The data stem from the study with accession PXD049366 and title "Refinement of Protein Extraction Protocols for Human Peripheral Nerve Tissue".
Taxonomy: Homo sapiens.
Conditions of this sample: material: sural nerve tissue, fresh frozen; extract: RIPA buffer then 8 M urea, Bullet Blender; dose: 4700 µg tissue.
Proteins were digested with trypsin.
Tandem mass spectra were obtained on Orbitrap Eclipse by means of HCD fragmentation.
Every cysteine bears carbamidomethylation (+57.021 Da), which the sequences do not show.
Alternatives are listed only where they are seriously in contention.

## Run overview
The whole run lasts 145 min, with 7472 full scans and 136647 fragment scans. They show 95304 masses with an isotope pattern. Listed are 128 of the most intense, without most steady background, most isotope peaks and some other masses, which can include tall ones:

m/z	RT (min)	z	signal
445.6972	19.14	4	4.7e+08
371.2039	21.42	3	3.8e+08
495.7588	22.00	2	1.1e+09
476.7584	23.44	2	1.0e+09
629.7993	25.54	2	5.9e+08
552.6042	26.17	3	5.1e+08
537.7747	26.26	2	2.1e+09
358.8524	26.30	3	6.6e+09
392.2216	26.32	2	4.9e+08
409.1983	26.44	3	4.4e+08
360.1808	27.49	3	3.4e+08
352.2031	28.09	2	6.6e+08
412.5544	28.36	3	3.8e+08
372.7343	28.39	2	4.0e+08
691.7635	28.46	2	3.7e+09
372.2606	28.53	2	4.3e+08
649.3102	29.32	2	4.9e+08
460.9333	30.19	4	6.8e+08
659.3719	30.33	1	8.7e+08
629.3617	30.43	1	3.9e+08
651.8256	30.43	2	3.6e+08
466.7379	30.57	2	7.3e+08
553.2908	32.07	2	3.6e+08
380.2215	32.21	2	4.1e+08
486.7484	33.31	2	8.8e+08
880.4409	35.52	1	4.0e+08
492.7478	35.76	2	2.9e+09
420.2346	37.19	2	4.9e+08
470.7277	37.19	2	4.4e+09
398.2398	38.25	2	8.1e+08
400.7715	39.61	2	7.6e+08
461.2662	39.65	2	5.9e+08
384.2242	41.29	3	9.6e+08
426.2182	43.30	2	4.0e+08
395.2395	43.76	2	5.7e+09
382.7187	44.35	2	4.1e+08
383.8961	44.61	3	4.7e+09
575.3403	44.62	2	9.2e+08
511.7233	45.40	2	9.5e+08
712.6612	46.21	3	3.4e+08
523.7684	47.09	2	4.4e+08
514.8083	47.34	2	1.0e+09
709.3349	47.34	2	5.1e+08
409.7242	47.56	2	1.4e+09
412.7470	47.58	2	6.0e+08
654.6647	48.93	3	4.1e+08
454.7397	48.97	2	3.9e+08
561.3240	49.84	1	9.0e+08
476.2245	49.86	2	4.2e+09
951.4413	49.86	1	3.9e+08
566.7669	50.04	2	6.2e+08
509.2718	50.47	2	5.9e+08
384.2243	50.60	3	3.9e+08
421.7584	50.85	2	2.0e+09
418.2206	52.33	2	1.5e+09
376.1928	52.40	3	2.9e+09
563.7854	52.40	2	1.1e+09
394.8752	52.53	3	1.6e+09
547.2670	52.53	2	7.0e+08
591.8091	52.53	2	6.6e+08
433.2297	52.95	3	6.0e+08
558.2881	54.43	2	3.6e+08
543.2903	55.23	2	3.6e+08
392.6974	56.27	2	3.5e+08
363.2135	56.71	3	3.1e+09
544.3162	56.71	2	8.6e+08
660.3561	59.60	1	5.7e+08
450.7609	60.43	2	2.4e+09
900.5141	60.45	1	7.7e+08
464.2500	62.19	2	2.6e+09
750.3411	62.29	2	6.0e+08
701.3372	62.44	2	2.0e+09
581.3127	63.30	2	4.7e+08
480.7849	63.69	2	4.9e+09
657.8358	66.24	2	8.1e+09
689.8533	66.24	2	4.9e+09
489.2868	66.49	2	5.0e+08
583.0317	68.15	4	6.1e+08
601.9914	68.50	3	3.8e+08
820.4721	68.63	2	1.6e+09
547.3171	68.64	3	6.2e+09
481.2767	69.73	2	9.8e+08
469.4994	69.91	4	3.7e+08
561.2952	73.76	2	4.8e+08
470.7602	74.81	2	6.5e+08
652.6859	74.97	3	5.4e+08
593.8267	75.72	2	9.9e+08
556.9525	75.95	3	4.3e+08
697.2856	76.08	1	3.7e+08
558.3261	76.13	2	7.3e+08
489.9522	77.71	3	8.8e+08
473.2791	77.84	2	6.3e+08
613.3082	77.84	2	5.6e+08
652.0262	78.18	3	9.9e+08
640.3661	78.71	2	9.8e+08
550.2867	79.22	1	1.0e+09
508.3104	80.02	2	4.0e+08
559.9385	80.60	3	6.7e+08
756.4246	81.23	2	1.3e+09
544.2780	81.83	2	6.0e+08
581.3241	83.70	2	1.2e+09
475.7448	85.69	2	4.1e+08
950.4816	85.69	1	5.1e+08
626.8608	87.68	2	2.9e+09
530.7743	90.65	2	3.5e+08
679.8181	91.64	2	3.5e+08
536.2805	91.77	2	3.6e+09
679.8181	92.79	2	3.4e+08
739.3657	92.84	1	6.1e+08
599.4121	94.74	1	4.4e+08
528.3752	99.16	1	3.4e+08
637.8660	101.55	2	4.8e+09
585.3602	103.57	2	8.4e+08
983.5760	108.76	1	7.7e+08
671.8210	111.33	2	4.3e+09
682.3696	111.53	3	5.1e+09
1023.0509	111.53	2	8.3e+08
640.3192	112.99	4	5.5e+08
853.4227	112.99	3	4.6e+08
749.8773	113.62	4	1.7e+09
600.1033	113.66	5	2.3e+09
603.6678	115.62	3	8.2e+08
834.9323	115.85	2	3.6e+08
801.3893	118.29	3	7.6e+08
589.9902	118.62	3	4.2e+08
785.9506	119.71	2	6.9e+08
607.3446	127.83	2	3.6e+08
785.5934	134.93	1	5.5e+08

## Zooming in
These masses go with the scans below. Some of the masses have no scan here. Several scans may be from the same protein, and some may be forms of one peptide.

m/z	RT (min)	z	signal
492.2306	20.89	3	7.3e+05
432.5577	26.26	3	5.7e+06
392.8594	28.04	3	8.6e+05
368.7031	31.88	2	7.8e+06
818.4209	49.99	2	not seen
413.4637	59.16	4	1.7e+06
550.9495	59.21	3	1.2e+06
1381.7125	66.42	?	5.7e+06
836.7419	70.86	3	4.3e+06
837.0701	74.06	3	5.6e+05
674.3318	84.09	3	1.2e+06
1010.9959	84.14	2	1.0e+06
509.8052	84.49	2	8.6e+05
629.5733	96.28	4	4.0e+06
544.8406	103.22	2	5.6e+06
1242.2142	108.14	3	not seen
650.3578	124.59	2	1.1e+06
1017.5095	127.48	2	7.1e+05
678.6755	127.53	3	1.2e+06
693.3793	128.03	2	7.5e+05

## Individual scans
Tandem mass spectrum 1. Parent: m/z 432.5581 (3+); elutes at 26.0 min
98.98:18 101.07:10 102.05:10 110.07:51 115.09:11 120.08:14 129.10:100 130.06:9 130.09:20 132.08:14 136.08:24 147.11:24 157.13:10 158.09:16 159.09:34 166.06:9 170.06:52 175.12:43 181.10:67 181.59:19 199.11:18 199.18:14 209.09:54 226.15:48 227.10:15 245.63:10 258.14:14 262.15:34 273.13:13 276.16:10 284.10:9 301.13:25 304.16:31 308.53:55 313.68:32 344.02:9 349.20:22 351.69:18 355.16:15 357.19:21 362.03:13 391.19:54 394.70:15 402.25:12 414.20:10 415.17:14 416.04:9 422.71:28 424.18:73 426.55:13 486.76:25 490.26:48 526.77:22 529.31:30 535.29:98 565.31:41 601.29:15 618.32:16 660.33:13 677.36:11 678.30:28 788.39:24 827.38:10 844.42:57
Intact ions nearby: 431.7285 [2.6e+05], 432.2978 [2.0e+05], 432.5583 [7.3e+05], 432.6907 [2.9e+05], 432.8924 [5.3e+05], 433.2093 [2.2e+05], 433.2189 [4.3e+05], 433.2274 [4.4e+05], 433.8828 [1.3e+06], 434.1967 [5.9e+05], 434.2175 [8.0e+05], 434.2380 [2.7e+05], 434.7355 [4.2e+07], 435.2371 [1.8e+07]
Peak assignments: {"y1 +R": 175.12, "y2 +S": 262.15, "y3 +E": 391.19, "y4 +V": 490.26, "y4++": 245.63, "y5 +Q": 618.32, "y7 +PE": 844.42, "y7++": 422.71, "y8++ +K": 486.76, "y9++ +P": 535.29, "y9+++": 357.19, "b2 +EP": 227.10, "y1-NH3": 158.09, "y5-NH3": 601.29, "y7-NH3": 827.38, "y7-NH3++": 414.20, "y9-NH3++": 526.77, "b2-H2O": 209.09, "b6-H2O": 660.33, "b7-H2O": 788.39, "b7-H2O++": 394.70, "a1": 102.05, "a2": 199.11, "parent-H2O+++": 426.55, "PEQ internal": 355.16, "PPKPEQ internal": 677.36, "Q immonium": 101.07}
Likeliest peptide: EPPKPEQVESR (confidence 99%)

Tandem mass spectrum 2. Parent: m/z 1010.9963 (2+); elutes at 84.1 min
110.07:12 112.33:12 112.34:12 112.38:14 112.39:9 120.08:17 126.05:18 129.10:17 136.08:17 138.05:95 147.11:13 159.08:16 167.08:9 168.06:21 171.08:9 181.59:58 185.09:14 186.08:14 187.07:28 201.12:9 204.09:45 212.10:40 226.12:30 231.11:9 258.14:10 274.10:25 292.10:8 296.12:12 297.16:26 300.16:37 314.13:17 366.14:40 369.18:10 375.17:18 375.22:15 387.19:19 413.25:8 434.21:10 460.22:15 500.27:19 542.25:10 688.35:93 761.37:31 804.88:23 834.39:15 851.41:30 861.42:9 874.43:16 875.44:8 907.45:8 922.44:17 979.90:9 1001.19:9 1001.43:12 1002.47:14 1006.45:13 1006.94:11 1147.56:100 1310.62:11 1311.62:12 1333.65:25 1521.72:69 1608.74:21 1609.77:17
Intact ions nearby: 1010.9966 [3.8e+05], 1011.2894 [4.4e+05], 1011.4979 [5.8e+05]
Peak assignments: {"y1 +K": 147.11, "y3 +VE": 375.22, "y6 +PSE": 688.35, "y7 +Y": 851.41, "y8 +A": 922.44, "y10 +PQ": 1147.56, "y11 +Y": 1310.62, "y13 +PN": 1521.72, "y13++": 761.37, "y14 +S": 1608.74, "y14++": 804.88, "y15++ +L": 861.42, "b2 +GE": 187.07, "b3 +I": 300.16, "b4 +L": 413.25, "b5 +S": 500.27, "b8 +PNY": 874.43, "b12": 1333.65, "y1-H2O": 129.10, "y2-H2O": 258.14, "y7-NH3": 834.39, "a2": 159.08, "parent-NH3++": 1002.47, "SP-H2O internal": 167.08, "SP internal": 185.09, "LS internal": 201.12, "PN internal": 212.10, "PQ internal": 226.12, "PSE-H2O internal": 296.12, "PQA internal": 297.16, "PSE internal": 314.13, "PNY internal": 375.17, "YPQA internal": 460.22, "PSEVE internal": 542.25, "Y immonium": 136.08, "y11 isotope": 1311.62}
Likeliest peptide: GEILSPNYPQAYPSEVEK (confidence 99%)

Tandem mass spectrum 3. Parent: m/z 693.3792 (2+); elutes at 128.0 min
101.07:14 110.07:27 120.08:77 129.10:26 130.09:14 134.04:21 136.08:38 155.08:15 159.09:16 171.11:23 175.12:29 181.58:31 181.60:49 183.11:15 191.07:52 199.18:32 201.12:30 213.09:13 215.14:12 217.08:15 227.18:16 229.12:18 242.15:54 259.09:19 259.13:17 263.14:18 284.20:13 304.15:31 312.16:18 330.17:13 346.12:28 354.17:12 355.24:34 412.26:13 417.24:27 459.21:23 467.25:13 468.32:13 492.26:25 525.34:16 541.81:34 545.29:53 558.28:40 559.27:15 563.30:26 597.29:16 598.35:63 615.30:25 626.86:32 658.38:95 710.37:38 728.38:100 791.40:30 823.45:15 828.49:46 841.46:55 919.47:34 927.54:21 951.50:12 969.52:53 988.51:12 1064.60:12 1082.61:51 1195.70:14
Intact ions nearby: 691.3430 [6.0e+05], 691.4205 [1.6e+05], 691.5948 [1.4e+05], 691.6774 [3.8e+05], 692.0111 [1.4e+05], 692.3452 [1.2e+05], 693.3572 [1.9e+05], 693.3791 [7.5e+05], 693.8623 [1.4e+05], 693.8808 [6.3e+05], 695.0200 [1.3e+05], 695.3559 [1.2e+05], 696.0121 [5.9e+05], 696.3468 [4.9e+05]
Peak assignments: {"y1 +D": 134.04, "y2 +G": 191.07, "y3 +L": 304.15, "y4 +L": 417.24, "y5 +Q": 545.29, "y6 +L": 658.38, "b7": 728.38, "b8 +L": 841.46, "b9 +Q": 969.52, "b10 +L": 1082.61, "b11 +L": 1195.70, "b7-H2O": 710.37, "b10-H2O": 1064.60, "LLG internal": 284.20, "LQL internal": 355.24, "QLLG internal": 412.26, "LQLL internal": 468.32, "Q immonium": 101.07}
Likeliest peptide: AELDSLVLQLLGD (confidence 95%); else AELDSVLLQLLGD (confidence 5%)

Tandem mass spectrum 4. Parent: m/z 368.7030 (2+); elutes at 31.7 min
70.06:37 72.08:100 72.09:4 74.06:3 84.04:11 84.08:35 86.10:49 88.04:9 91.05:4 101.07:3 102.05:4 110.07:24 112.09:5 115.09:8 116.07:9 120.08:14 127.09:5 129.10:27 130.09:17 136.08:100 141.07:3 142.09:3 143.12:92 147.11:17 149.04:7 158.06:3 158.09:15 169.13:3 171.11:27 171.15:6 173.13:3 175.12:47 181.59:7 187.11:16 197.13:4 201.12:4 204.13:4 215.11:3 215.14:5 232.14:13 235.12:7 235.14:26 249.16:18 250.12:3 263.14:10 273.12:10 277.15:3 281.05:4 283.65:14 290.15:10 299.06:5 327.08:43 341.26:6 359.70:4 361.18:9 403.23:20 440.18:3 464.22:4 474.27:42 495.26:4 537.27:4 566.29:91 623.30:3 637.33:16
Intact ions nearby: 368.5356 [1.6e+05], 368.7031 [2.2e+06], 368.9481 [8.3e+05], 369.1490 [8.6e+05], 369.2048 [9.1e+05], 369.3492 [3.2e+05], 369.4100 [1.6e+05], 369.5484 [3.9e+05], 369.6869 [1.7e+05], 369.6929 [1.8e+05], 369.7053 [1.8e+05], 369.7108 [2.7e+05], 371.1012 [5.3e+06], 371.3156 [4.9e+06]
Peak assignments: {"y1 +K": 147.11, "y4 +ANA": 403.23, "y5 +Y": 566.29, "y5++": 283.65, "b2 +LG": 171.11, "y1-H2O": 129.10, "y1-NH3": 130.09, "y2-NH3": 201.12, "a2": 143.12, "parent-H2O++": 359.70, "K-NH3 immonium": 84.08, "L/I immonium": 86.10, "Y immonium": 136.08}
Likeliest peptide: LGYANAK (confidence 85%)

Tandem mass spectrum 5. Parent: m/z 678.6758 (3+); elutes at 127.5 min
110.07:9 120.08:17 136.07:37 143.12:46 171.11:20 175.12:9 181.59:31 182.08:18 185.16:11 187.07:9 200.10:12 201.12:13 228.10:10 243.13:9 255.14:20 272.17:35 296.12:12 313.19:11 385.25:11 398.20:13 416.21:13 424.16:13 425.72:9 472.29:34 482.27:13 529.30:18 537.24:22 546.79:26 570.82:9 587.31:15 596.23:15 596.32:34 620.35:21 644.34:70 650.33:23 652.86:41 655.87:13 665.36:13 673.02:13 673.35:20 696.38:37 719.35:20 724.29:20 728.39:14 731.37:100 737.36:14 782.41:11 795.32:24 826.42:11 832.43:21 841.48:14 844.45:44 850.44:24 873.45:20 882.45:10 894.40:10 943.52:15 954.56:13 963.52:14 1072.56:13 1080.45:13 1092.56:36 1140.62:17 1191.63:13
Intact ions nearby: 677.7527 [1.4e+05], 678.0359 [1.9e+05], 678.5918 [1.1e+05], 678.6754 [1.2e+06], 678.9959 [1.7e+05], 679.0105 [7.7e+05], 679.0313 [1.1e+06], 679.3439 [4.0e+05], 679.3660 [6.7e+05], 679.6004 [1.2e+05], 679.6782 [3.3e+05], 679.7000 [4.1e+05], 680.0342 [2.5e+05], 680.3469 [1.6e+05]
Peak assignments: {"y1 +Y": 182.08, "y2 +N": 296.12, "y5 +GNE": 596.23, "y6 +Q": 724.29, "y7 +A": 795.32, "y10 +GEV": 1080.45, "b2 +AV": 171.11, "b5 +SSA": 416.21, "b6 +I": 529.30, "b8 +AQ": 728.39, "b9 +L": 841.48, "b10 +L": 954.56, "b12 +GE": 1140.62, "b5-H2O": 398.20, "a2": 143.12, "IAQ internal": 313.19, "Y immonium": 136.07}
Likeliest peptide: AVSSAIAQLLGEVAQGNENY (confidence 99%)

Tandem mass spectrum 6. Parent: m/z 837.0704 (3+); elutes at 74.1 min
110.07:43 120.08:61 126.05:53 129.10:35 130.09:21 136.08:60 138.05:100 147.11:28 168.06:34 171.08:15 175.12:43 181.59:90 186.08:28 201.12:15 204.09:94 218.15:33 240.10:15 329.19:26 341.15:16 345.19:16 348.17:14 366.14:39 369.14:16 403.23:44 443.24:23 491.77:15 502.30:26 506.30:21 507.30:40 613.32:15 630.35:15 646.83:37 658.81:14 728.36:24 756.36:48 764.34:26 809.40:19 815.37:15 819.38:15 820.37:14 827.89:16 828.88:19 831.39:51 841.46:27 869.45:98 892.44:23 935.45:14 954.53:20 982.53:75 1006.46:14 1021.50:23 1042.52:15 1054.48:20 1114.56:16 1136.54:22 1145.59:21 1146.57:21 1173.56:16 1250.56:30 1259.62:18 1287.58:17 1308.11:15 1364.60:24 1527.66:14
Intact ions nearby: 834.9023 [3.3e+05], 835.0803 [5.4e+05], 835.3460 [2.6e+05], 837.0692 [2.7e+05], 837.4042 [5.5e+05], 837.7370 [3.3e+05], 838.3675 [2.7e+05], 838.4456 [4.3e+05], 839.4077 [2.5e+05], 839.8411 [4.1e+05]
Peak assignments: {"y1 +K": 147.11, "y2 +A": 218.15, "y4 +GQ": 403.23, "y5 +V": 502.30, "y6 +Q": 630.35, "y8 +DF": 892.44, "y9 +E": 1021.50, "y10 +N(deam)": 1136.54, "y11 +N": 1250.56, "y12 +N": 1364.60, "y13 +Y": 1527.66, "y13++": 764.34, "b3 +TSR": 345.19, "b7": 756.36, "b8 +I": 869.45, "b9 +I": 982.53, "b9++": 491.77, "b10 +Y": 1145.59, "b11 +N": 1259.62, "y1-H2O": 129.10, "y1-NH3": 130.09, "y2-NH3": 201.12, "b2-H2O": 171.08, "a7": 728.36, "a8": 841.46, "parent-NH3+++": 831.39, "PEN internal": 341.15, "F immonium": 120.08, "Y immonium": 136.08}
Likeliest peptide: TSRPENAIIYNNN(deam)EDFQVGQAK (confidence 55%); else TSRPENAIIYNN(deam)NEDFQVGQAK (confidence 40%)

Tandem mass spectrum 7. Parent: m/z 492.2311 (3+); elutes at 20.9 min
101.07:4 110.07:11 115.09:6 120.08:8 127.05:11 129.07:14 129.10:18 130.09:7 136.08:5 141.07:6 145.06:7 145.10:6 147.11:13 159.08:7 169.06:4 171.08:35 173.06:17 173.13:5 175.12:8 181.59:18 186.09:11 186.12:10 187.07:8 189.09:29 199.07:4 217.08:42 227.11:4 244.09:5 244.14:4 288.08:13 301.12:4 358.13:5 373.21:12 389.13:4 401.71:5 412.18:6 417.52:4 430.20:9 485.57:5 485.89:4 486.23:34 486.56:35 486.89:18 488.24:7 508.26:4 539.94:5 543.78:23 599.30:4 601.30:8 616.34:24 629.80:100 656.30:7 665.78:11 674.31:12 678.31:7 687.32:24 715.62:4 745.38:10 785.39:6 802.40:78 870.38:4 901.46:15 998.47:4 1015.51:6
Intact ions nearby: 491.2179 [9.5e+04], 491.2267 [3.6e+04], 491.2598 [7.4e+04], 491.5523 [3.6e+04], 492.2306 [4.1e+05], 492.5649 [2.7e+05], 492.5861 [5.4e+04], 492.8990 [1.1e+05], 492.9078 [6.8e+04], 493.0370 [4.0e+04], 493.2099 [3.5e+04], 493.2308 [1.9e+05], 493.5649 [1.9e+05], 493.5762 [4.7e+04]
Peak assignments: {"y1 +K": 147.11, "y3 +PE": 373.21, "y5 +SR": 616.34, "y6 +E": 745.38, "y7 +G": 802.40, "y7++": 401.71, "y8 +V": 901.46, "y9 +N": 1015.51, "y9++": 508.26, "y10++ +A": 543.78, "y11++ +D": 601.30, "y12++ +G": 629.80, "y13++ +D": 687.32, "b2 +TD": 217.08, "b4 +GD": 389.13, "y1-H2O": 129.10, "y1-NH3": 130.09, "y7-NH3": 785.39, "y9-NH3": 998.47, "y13-H2O++": 678.31, "b2-H2O": 199.07, "a2": 189.09, "parent-H2O+++": 486.23, "parent-NH3+++": 486.56, "DG-CO internal": 145.06, "DA-CO internal": 159.08, "DG internal": 173.06, "AN internal": 186.09, "DA internal": 187.07, "GDA internal": 244.09, "DGD internal": 288.08, "DAN internal": 301.12, "GDAN internal": 358.13, "GESR internal": 430.20}
Likeliest peptide: TDGDANVGESRPEK (confidence 99%)

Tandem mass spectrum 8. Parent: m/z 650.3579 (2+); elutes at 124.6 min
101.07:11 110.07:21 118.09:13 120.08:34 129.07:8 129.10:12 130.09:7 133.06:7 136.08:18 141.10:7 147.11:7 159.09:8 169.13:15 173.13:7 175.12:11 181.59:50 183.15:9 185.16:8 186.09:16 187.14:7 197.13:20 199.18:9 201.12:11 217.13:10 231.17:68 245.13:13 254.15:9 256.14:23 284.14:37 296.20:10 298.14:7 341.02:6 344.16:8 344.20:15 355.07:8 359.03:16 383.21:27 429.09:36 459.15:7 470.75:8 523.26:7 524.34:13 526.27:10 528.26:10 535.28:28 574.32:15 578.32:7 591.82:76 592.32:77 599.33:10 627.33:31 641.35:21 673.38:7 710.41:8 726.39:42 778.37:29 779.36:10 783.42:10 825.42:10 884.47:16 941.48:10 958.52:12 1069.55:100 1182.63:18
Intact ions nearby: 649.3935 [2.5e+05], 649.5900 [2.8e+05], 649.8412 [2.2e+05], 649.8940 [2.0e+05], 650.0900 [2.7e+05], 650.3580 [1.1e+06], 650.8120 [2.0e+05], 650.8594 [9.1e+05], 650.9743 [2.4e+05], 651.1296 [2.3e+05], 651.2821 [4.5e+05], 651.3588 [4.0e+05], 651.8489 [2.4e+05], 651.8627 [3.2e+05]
Peak assignments: {"y1 +V": 118.09, "y2 +L": 231.17, "y6": 574.32, "y7 +V": 673.38, "b2 +VP": 197.13, "b3 +F": 344.20, "b5 +PW": 627.33, "b6 +V": 726.39, "b7 +G": 783.42, "b8 +T": 884.47, "b9 +G": 941.48, "b10 +Q": 1069.55, "b11 +L": 1182.63, "a2": 169.13, "a5": 599.33, "parent-H2O++": 641.35, "GTGQ internal": 344.16, "PWV internal": 383.21, "PFPW internal": 528.26, "Q immonium": 101.07, "F immonium": 120.08, "W immonium": 159.09}
Likeliest peptide: VPFPWVGTGQLV (confidence 99%)

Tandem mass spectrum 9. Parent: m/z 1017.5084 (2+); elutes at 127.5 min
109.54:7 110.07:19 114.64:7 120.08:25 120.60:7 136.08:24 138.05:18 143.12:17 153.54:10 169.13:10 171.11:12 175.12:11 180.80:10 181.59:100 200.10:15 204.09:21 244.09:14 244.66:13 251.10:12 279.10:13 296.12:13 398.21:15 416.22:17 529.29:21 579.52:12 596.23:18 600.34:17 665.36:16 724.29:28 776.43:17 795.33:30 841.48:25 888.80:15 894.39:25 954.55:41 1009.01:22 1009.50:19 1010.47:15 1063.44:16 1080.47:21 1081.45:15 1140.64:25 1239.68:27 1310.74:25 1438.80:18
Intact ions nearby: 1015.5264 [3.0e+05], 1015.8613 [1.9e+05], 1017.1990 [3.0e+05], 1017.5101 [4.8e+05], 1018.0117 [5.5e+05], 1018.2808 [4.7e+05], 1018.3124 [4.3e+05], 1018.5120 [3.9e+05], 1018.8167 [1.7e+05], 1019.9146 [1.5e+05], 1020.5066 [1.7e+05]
Same neutral mass as scan 5, in a different charge state and at about the same time. Shared peaks include scan 5's b9, b10, b12, y2, y5, y6, y7 and y10.
Peak assignments: {"y2 +NY": 296.12, "y5 +GNE": 596.23, "y6 +Q": 724.29, "y7 +A": 795.33, "y8 +V": 894.39, "y10 +GE": 1080.47, "b2 +AV": 171.11, "b5 +SSA": 416.22, "b6 +I": 529.29, "b7 +A": 600.34, "b9 +QL": 841.48, "b10 +L": 954.55, "b12 +GE": 1140.64, "b13 +V": 1239.68, "b14 +A": 1310.74, "b15 +Q": 1438.80, "y2-NH3": 279.10, "y10-NH3": 1063.44, "b5-H2O": 398.21, "a2": 143.12, "parent-NH3++": 1009.01, "AQ internal": 200.10, "NE internal": 244.09, "Y immonium": 136.08}
Likeliest peptide: AVSSAIAQLLGEVAQGNENY (confidence 99%)

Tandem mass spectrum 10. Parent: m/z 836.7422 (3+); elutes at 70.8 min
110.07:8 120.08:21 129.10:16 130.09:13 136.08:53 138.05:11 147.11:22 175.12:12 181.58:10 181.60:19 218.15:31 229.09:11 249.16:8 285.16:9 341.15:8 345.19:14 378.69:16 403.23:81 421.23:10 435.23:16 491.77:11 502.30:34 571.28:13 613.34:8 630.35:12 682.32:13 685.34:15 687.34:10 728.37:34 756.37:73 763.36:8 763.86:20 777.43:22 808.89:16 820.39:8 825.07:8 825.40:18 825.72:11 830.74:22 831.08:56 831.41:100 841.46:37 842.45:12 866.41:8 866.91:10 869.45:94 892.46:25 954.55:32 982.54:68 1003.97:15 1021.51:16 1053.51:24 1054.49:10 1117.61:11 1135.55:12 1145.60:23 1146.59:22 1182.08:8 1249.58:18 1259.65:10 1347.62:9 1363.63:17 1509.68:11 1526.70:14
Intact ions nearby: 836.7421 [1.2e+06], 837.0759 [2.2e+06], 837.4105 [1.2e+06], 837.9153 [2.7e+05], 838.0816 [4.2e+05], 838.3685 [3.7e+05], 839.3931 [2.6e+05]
Peak assignments: {"y1 +K": 147.11, "y2 +A": 218.15, "y4 +GQ": 403.23, "y5 +V": 502.30, "y7 +FQ": 777.43, "y8 +D": 892.46, "y9 +E": 1021.51, "y10 +N": 1135.55, "y11 +N": 1249.58, "y12 +N": 1363.63, "y12++": 682.32, "y13 +Y": 1526.70, "y13++": 763.86, "y14++ +I": 820.39, "b3 +TSR": 345.19, "b5 +PE": 571.28, "b6 +N": 685.34, "b7 +A": 756.37, "b7++": 378.69, "b8 +I": 869.45, "b8++": 435.23, "b9 +I": 982.54, "b9++": 491.77, "b10 +Y": 1145.60, "b11 +N": 1259.65, "b12++ +N": 687.34, "b14++ +NE": 808.89, "b15++ +D": 866.41, "b17++ +FQ": 1003.97, "b18++ +V": 1053.51, "y1-H2O": 129.10, "y1-NH3": 130.09, "y6-NH3": 613.34, "y13-NH3": 1509.68, "a7": 728.37, "a8": 841.46, "a9": 954.55, "a10": 1117.61, "parent-H2O+++": 830.74, "parent-NH3+++": 831.08, "NN internal": 229.09, "QVG internal": 285.16, "PEN internal": 341.15, "F immonium": 120.08, "Y immonium": 136.08, "parent-NH3+++ isotope": 831.41, "b15++ isotope": 866.91}
Likeliest peptide: TSRPENAIIYNNNEDFQVGQAK (confidence 99%)

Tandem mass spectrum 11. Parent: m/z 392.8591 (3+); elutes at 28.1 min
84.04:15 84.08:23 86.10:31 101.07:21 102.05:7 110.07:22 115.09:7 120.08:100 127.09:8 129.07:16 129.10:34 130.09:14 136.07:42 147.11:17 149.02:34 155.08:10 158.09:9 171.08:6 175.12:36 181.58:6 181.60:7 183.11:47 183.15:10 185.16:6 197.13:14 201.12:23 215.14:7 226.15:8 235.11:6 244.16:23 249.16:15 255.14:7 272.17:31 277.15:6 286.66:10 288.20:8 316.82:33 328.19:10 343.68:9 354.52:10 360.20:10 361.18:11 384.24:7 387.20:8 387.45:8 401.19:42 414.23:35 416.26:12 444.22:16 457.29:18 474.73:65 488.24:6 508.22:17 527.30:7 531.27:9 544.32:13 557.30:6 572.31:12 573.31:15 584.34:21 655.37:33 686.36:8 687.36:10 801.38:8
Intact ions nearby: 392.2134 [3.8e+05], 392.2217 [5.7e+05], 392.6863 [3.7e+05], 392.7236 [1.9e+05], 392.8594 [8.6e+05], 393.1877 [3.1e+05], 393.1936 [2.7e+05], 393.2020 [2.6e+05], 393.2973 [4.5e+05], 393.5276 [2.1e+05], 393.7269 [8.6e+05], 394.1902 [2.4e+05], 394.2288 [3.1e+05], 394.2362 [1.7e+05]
Peak assignments: {"y1 +R": 175.12, "y2 +P": 272.17, "y4 +GK": 457.29, "y5 +D": 572.31, "y5++": 286.66, "y6 +N": 686.36, "y6++": 343.68, "y7 +D": 801.38, "y7++": 401.19, "y8++ +F": 474.73, "y8+++": 316.82, "y1-NH3": 158.09, "y2-NH3": 255.14, "a1": 102.05, "a2": 201.12, "E-H2O immonium": 84.04, "K-NH3 immonium": 84.08, "F immonium": 120.08}
Likeliest peptide: EVFDNDGKPR (confidence 99%)

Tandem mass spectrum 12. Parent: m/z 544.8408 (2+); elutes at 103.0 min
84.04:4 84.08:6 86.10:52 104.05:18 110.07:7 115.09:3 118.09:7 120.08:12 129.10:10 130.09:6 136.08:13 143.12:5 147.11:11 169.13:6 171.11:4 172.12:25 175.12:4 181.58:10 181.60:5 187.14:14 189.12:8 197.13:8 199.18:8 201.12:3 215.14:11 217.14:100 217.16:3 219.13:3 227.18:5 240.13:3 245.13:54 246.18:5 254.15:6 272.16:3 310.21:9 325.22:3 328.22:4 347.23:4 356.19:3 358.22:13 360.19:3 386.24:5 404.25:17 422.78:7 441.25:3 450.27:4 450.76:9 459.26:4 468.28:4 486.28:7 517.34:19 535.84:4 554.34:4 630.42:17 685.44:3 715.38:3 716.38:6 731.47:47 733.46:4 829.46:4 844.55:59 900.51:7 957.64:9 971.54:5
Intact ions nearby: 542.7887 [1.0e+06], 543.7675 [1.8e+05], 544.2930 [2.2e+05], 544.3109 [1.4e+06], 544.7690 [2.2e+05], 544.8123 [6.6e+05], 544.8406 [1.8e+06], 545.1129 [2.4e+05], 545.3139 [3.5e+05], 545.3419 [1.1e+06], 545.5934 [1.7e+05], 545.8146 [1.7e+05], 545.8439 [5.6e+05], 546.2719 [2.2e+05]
Peak assignments: {"y1 +K": 147.11, "y2 +V": 246.18, "y3 +T": 347.23, "y4 +G": 404.25, "y5 +L": 517.34, "y6 +I": 630.42, "y7 +T": 731.47, "y8 +I": 844.55, "y8++": 422.78, "y9 +L": 957.64, "b2 +ML": 245.13, "b3 +I": 358.22, "b4 +T": 459.26, "b6 +IL": 685.44, "y1-H2O": 129.10, "y1-NH3": 130.09, "y4-H2O": 386.24, "b4-H2O": 441.25, "b5-H2O": 554.34, "a2": 217.14, "parent-H2O++": 535.84, "LG-CO internal": 143.12, "LG internal": 171.11, "IT-CO internal": 187.14, "IT-H2O internal": 197.13, "LI-CO internal": 199.18, "TV internal": 201.12, "IT internal": 215.14, "LI internal": 227.18, "LGT-H2O internal": 254.15, "LGT internal": 272.16, "LIT-H2O internal": 310.21, "LIT internal": 328.22, "K-NH3 immonium": 84.08, "L/I immonium": 86.10, "M immonium": 104.05}
Likeliest peptide: MLITILGTVK (confidence 99%)

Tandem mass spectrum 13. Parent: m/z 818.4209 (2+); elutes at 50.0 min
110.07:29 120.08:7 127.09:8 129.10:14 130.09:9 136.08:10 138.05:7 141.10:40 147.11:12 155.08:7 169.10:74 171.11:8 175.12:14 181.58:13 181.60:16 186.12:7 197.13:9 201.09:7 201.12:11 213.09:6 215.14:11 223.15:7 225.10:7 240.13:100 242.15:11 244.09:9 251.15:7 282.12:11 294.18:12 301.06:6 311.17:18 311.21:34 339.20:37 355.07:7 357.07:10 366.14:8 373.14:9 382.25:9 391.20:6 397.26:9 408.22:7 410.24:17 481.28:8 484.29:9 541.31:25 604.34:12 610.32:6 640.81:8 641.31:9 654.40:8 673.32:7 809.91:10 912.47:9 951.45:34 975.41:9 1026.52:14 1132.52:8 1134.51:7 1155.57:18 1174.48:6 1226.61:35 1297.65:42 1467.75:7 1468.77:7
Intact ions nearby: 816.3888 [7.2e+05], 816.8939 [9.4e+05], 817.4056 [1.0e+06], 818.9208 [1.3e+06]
Peak assignments: {"y1 +K": 147.11, "y3 +HI": 397.26, "y4 +S": 484.29, "y5 +G": 541.31, "y6 +I": 654.40, "y8 +EE": 912.47, "y9 +N": 1026.52, "y10 +E": 1155.57, "y11 +A": 1226.61, "y12 +A": 1297.65, "y14 +AV": 1467.75, "b2 +PA": 169.10, "b3 +A": 240.13, "b4 +V": 339.20, "b5 +A": 410.24, "b6 +A": 481.28, "b7 +E": 610.32, "y1-H2O": 129.10, "y1-NH3": 130.09, "y12-NH3++": 640.81, "a2": 141.10, "a4": 311.21, "a5": 382.25, "parent-NH3++": 809.91, "AV internal": 171.11, "AE internal": 201.09, "HI-CO internal": 223.15, "SH internal": 225.10, "AAV internal": 242.15, "EN internal": 244.09, "HI internal": 251.15, "GSH internal": 282.12, "ENE internal": 373.14, "H immonium": 110.07}
Likeliest peptide: PAAVAAENEEIGSHIK (confidence 99%)

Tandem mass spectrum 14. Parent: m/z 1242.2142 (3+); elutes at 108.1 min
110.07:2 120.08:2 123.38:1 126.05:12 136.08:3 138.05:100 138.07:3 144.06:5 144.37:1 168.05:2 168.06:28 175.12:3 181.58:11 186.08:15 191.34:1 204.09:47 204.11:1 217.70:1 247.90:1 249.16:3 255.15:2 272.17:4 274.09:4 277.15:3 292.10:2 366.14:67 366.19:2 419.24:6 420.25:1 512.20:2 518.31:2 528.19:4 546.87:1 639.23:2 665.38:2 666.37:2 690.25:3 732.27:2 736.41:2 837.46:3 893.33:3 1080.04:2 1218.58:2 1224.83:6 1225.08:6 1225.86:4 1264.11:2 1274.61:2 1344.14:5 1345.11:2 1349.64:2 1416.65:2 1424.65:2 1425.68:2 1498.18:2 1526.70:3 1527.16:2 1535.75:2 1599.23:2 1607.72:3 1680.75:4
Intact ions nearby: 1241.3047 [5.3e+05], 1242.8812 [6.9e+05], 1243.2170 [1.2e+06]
Peak assignments: {"y1 +R": 175.12, "y2 +P": 272.17, "y3 +F": 419.24, "y4 +V": 518.31, "y5 +F": 665.38, "y6 +A": 736.41, "y7 +T": 837.46, "b2 +IY": 277.15, "y2-NH3": 255.15, "a2": 249.16, "oxonium HexNAc fragment": 138.05, "oxonium HexNAc fragment": 144.06, "oxonium HexNAc-2H2O": 168.06, "oxonium HexNAc-H2O": 186.08, "oxonium HexNAc": 204.09, "oxonium HexHexNAc": 366.14, "oxonium HexHexNAcFuc": 512.20, "oxonium Hex2HexNAc": 528.19, "Y1++": 1080.04, "Y5++": 1424.65, "F immonium": 120.08, "Y immonium": 136.08}
Likeliest peptide: IYVLDGTQNDTAFVFPR, glycosylated (about 1769 Da of glycan, composition uncertain) (confidence 90%)

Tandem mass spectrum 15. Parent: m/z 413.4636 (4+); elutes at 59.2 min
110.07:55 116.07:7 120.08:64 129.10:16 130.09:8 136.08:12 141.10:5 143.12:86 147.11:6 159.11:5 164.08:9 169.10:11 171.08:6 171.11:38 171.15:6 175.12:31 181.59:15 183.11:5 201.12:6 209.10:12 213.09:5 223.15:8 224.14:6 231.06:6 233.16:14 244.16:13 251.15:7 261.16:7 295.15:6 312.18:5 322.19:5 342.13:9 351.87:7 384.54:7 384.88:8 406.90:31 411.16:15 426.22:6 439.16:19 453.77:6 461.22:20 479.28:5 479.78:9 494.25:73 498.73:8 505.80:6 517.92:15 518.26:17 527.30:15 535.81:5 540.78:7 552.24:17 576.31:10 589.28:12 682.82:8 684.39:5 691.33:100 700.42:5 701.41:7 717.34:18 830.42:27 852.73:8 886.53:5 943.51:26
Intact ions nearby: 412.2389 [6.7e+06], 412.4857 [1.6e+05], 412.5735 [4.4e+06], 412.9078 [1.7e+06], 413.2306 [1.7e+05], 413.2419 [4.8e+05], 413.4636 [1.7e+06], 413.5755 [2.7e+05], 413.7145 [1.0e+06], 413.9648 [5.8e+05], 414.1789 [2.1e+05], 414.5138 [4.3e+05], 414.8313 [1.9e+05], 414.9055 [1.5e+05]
Peak assignments: {"y1 +R": 175.12, "y2 +H": 312.18, "y3 +N": 426.22, "y4 +Y": 589.28, "y4++": 295.15, "y5 +Q": 717.34, "y6 +L": 830.42, "y7 +L": 943.51, "y8++ +H": 540.78, "y9++ +A": 576.31, "y9+++": 384.54, "y11++ +N(deam)D": 691.33, "y11+++": 461.22, "y12+++ +V": 494.25, "y13+++ +A": 517.92, "b2 +VA": 171.11, "y11-NH3++": 682.82, "a2": 143.12, "AH internal": 209.10, "HL-CO internal": 223.15, "N(deam)D internal": 231.06, "HL internal": 251.15, "AHL internal": 322.19, "N(deam)DAH internal": 439.16, "H immonium": 110.07, "Y immonium": 136.08, "y9+++ isotope": 384.88, "y13+++ isotope": 518.26}
Likeliest peptide: VAVN(deam)DAHLLQYNHR (confidence 95%)

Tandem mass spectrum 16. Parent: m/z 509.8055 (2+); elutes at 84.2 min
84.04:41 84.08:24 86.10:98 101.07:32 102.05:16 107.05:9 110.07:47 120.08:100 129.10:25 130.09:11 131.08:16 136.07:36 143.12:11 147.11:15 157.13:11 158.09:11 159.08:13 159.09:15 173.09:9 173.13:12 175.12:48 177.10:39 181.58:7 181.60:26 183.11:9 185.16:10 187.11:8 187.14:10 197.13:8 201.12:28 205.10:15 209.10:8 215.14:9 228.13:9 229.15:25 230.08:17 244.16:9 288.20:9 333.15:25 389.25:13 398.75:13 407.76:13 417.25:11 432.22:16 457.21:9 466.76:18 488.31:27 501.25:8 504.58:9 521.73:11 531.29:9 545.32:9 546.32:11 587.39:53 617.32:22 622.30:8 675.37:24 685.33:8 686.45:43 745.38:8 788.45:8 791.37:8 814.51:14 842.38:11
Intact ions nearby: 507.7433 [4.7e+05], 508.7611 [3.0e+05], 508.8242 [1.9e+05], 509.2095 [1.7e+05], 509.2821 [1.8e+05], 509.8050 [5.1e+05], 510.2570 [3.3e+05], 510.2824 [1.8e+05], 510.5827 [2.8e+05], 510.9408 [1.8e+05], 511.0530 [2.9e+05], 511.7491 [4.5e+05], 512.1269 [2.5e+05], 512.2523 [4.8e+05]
Peak assignments: {"y1 +R": 175.12, "y2 +L": 288.20, "y3 +T": 389.25, "y4 +V": 488.31, "y5 +V": 587.39, "y6 +V": 686.45, "y7 +Q": 814.51, "y7++": 407.76, "b2 +GF": 205.10, "b3 +Q": 333.15, "b4 +V": 432.22, "b5 +V": 531.29, "y1-NH3": 158.09, "y7-H2O++": 398.75, "a2": 177.10, "VT-CO internal": 173.13, "VT-H2O internal": 183.11, "TL-CO internal": 187.14, "TL-H2O internal": 197.13, "VT internal": 201.12, "TL internal": 215.14, "QV internal": 228.13, "Q-NH3 immonium": 84.04, "L/I immonium": 86.10, "Q immonium": 101.07, "F immonium": 120.08}
Likeliest peptide: GFQVVVTLR (confidence 99%)

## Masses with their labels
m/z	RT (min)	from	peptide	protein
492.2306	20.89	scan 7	TDGDANVGESRPEK	ITIH3
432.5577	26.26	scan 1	EPPKPEQVESR	PLIN3
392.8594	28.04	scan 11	EVFDNDGKPR	PPP3CA
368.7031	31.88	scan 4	LGYANAK	EIF2S3 (or a close relative)
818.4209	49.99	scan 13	PAAVAAENEEIGSHIK	TLN1
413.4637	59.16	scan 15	VAVN(deam)DAHLLQYNHR	LGALS3
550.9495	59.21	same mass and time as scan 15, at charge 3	VAVN(deam)DAHLLQYNHR	LGALS3
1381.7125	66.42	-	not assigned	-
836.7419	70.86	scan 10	TSRPENAIIYNNNEDFQVGQAK	TKT
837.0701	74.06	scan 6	TSRPENAIIYNNN(deam)EDFQVGQAK (site uncertain)	TKT
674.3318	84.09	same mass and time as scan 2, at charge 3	GEILSPNYPQAYPSEVEK	C1S
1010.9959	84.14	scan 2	GEILSPNYPQAYPSEVEK	C1S
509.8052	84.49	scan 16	GFQVVVTLR	C1S
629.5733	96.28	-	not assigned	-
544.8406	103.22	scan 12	MLITILGTVK	LGALS3
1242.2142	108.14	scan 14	IYVLDGTQNDTAFVFPR plus an N-glycan near 1769 Da; its composition is open	OLFML3
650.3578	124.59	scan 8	VPFPWVGTGQLV	OLFML3
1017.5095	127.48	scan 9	AVSSAIAQLLGEVAQGNENY	TLN1
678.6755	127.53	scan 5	AVSSAIAQLLGEVAQGNENY	TLN1
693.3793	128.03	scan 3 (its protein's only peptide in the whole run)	AELDSLVLQLLGD	VMA22 (rests on one peptide)

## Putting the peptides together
- Scans 2 and 16: 2 peptides of Complement C1s subcomponent (C1S, P09871). These scans cover residues 21-38 and 211-219 of its 688 residues.
- Scans 5, 9 and 13: 2 peptides of Talin-1 (TLN1, Q9Y490). These scans cover residues 1097-1116 and 1902-1917 of its 2541 residues.
- Scans 8 and 14: 2 peptides of Olfactomedin-like protein 3 (OLFML3, Q9NRN5). These scans cover residues 169-185 and 203-214 of its 406 residues.
- Scans 12 and 15: 2 peptides of Galectin-3 (LGALS3, P17931). These scans cover residues 130-139 and 211-224 of its 250 residues.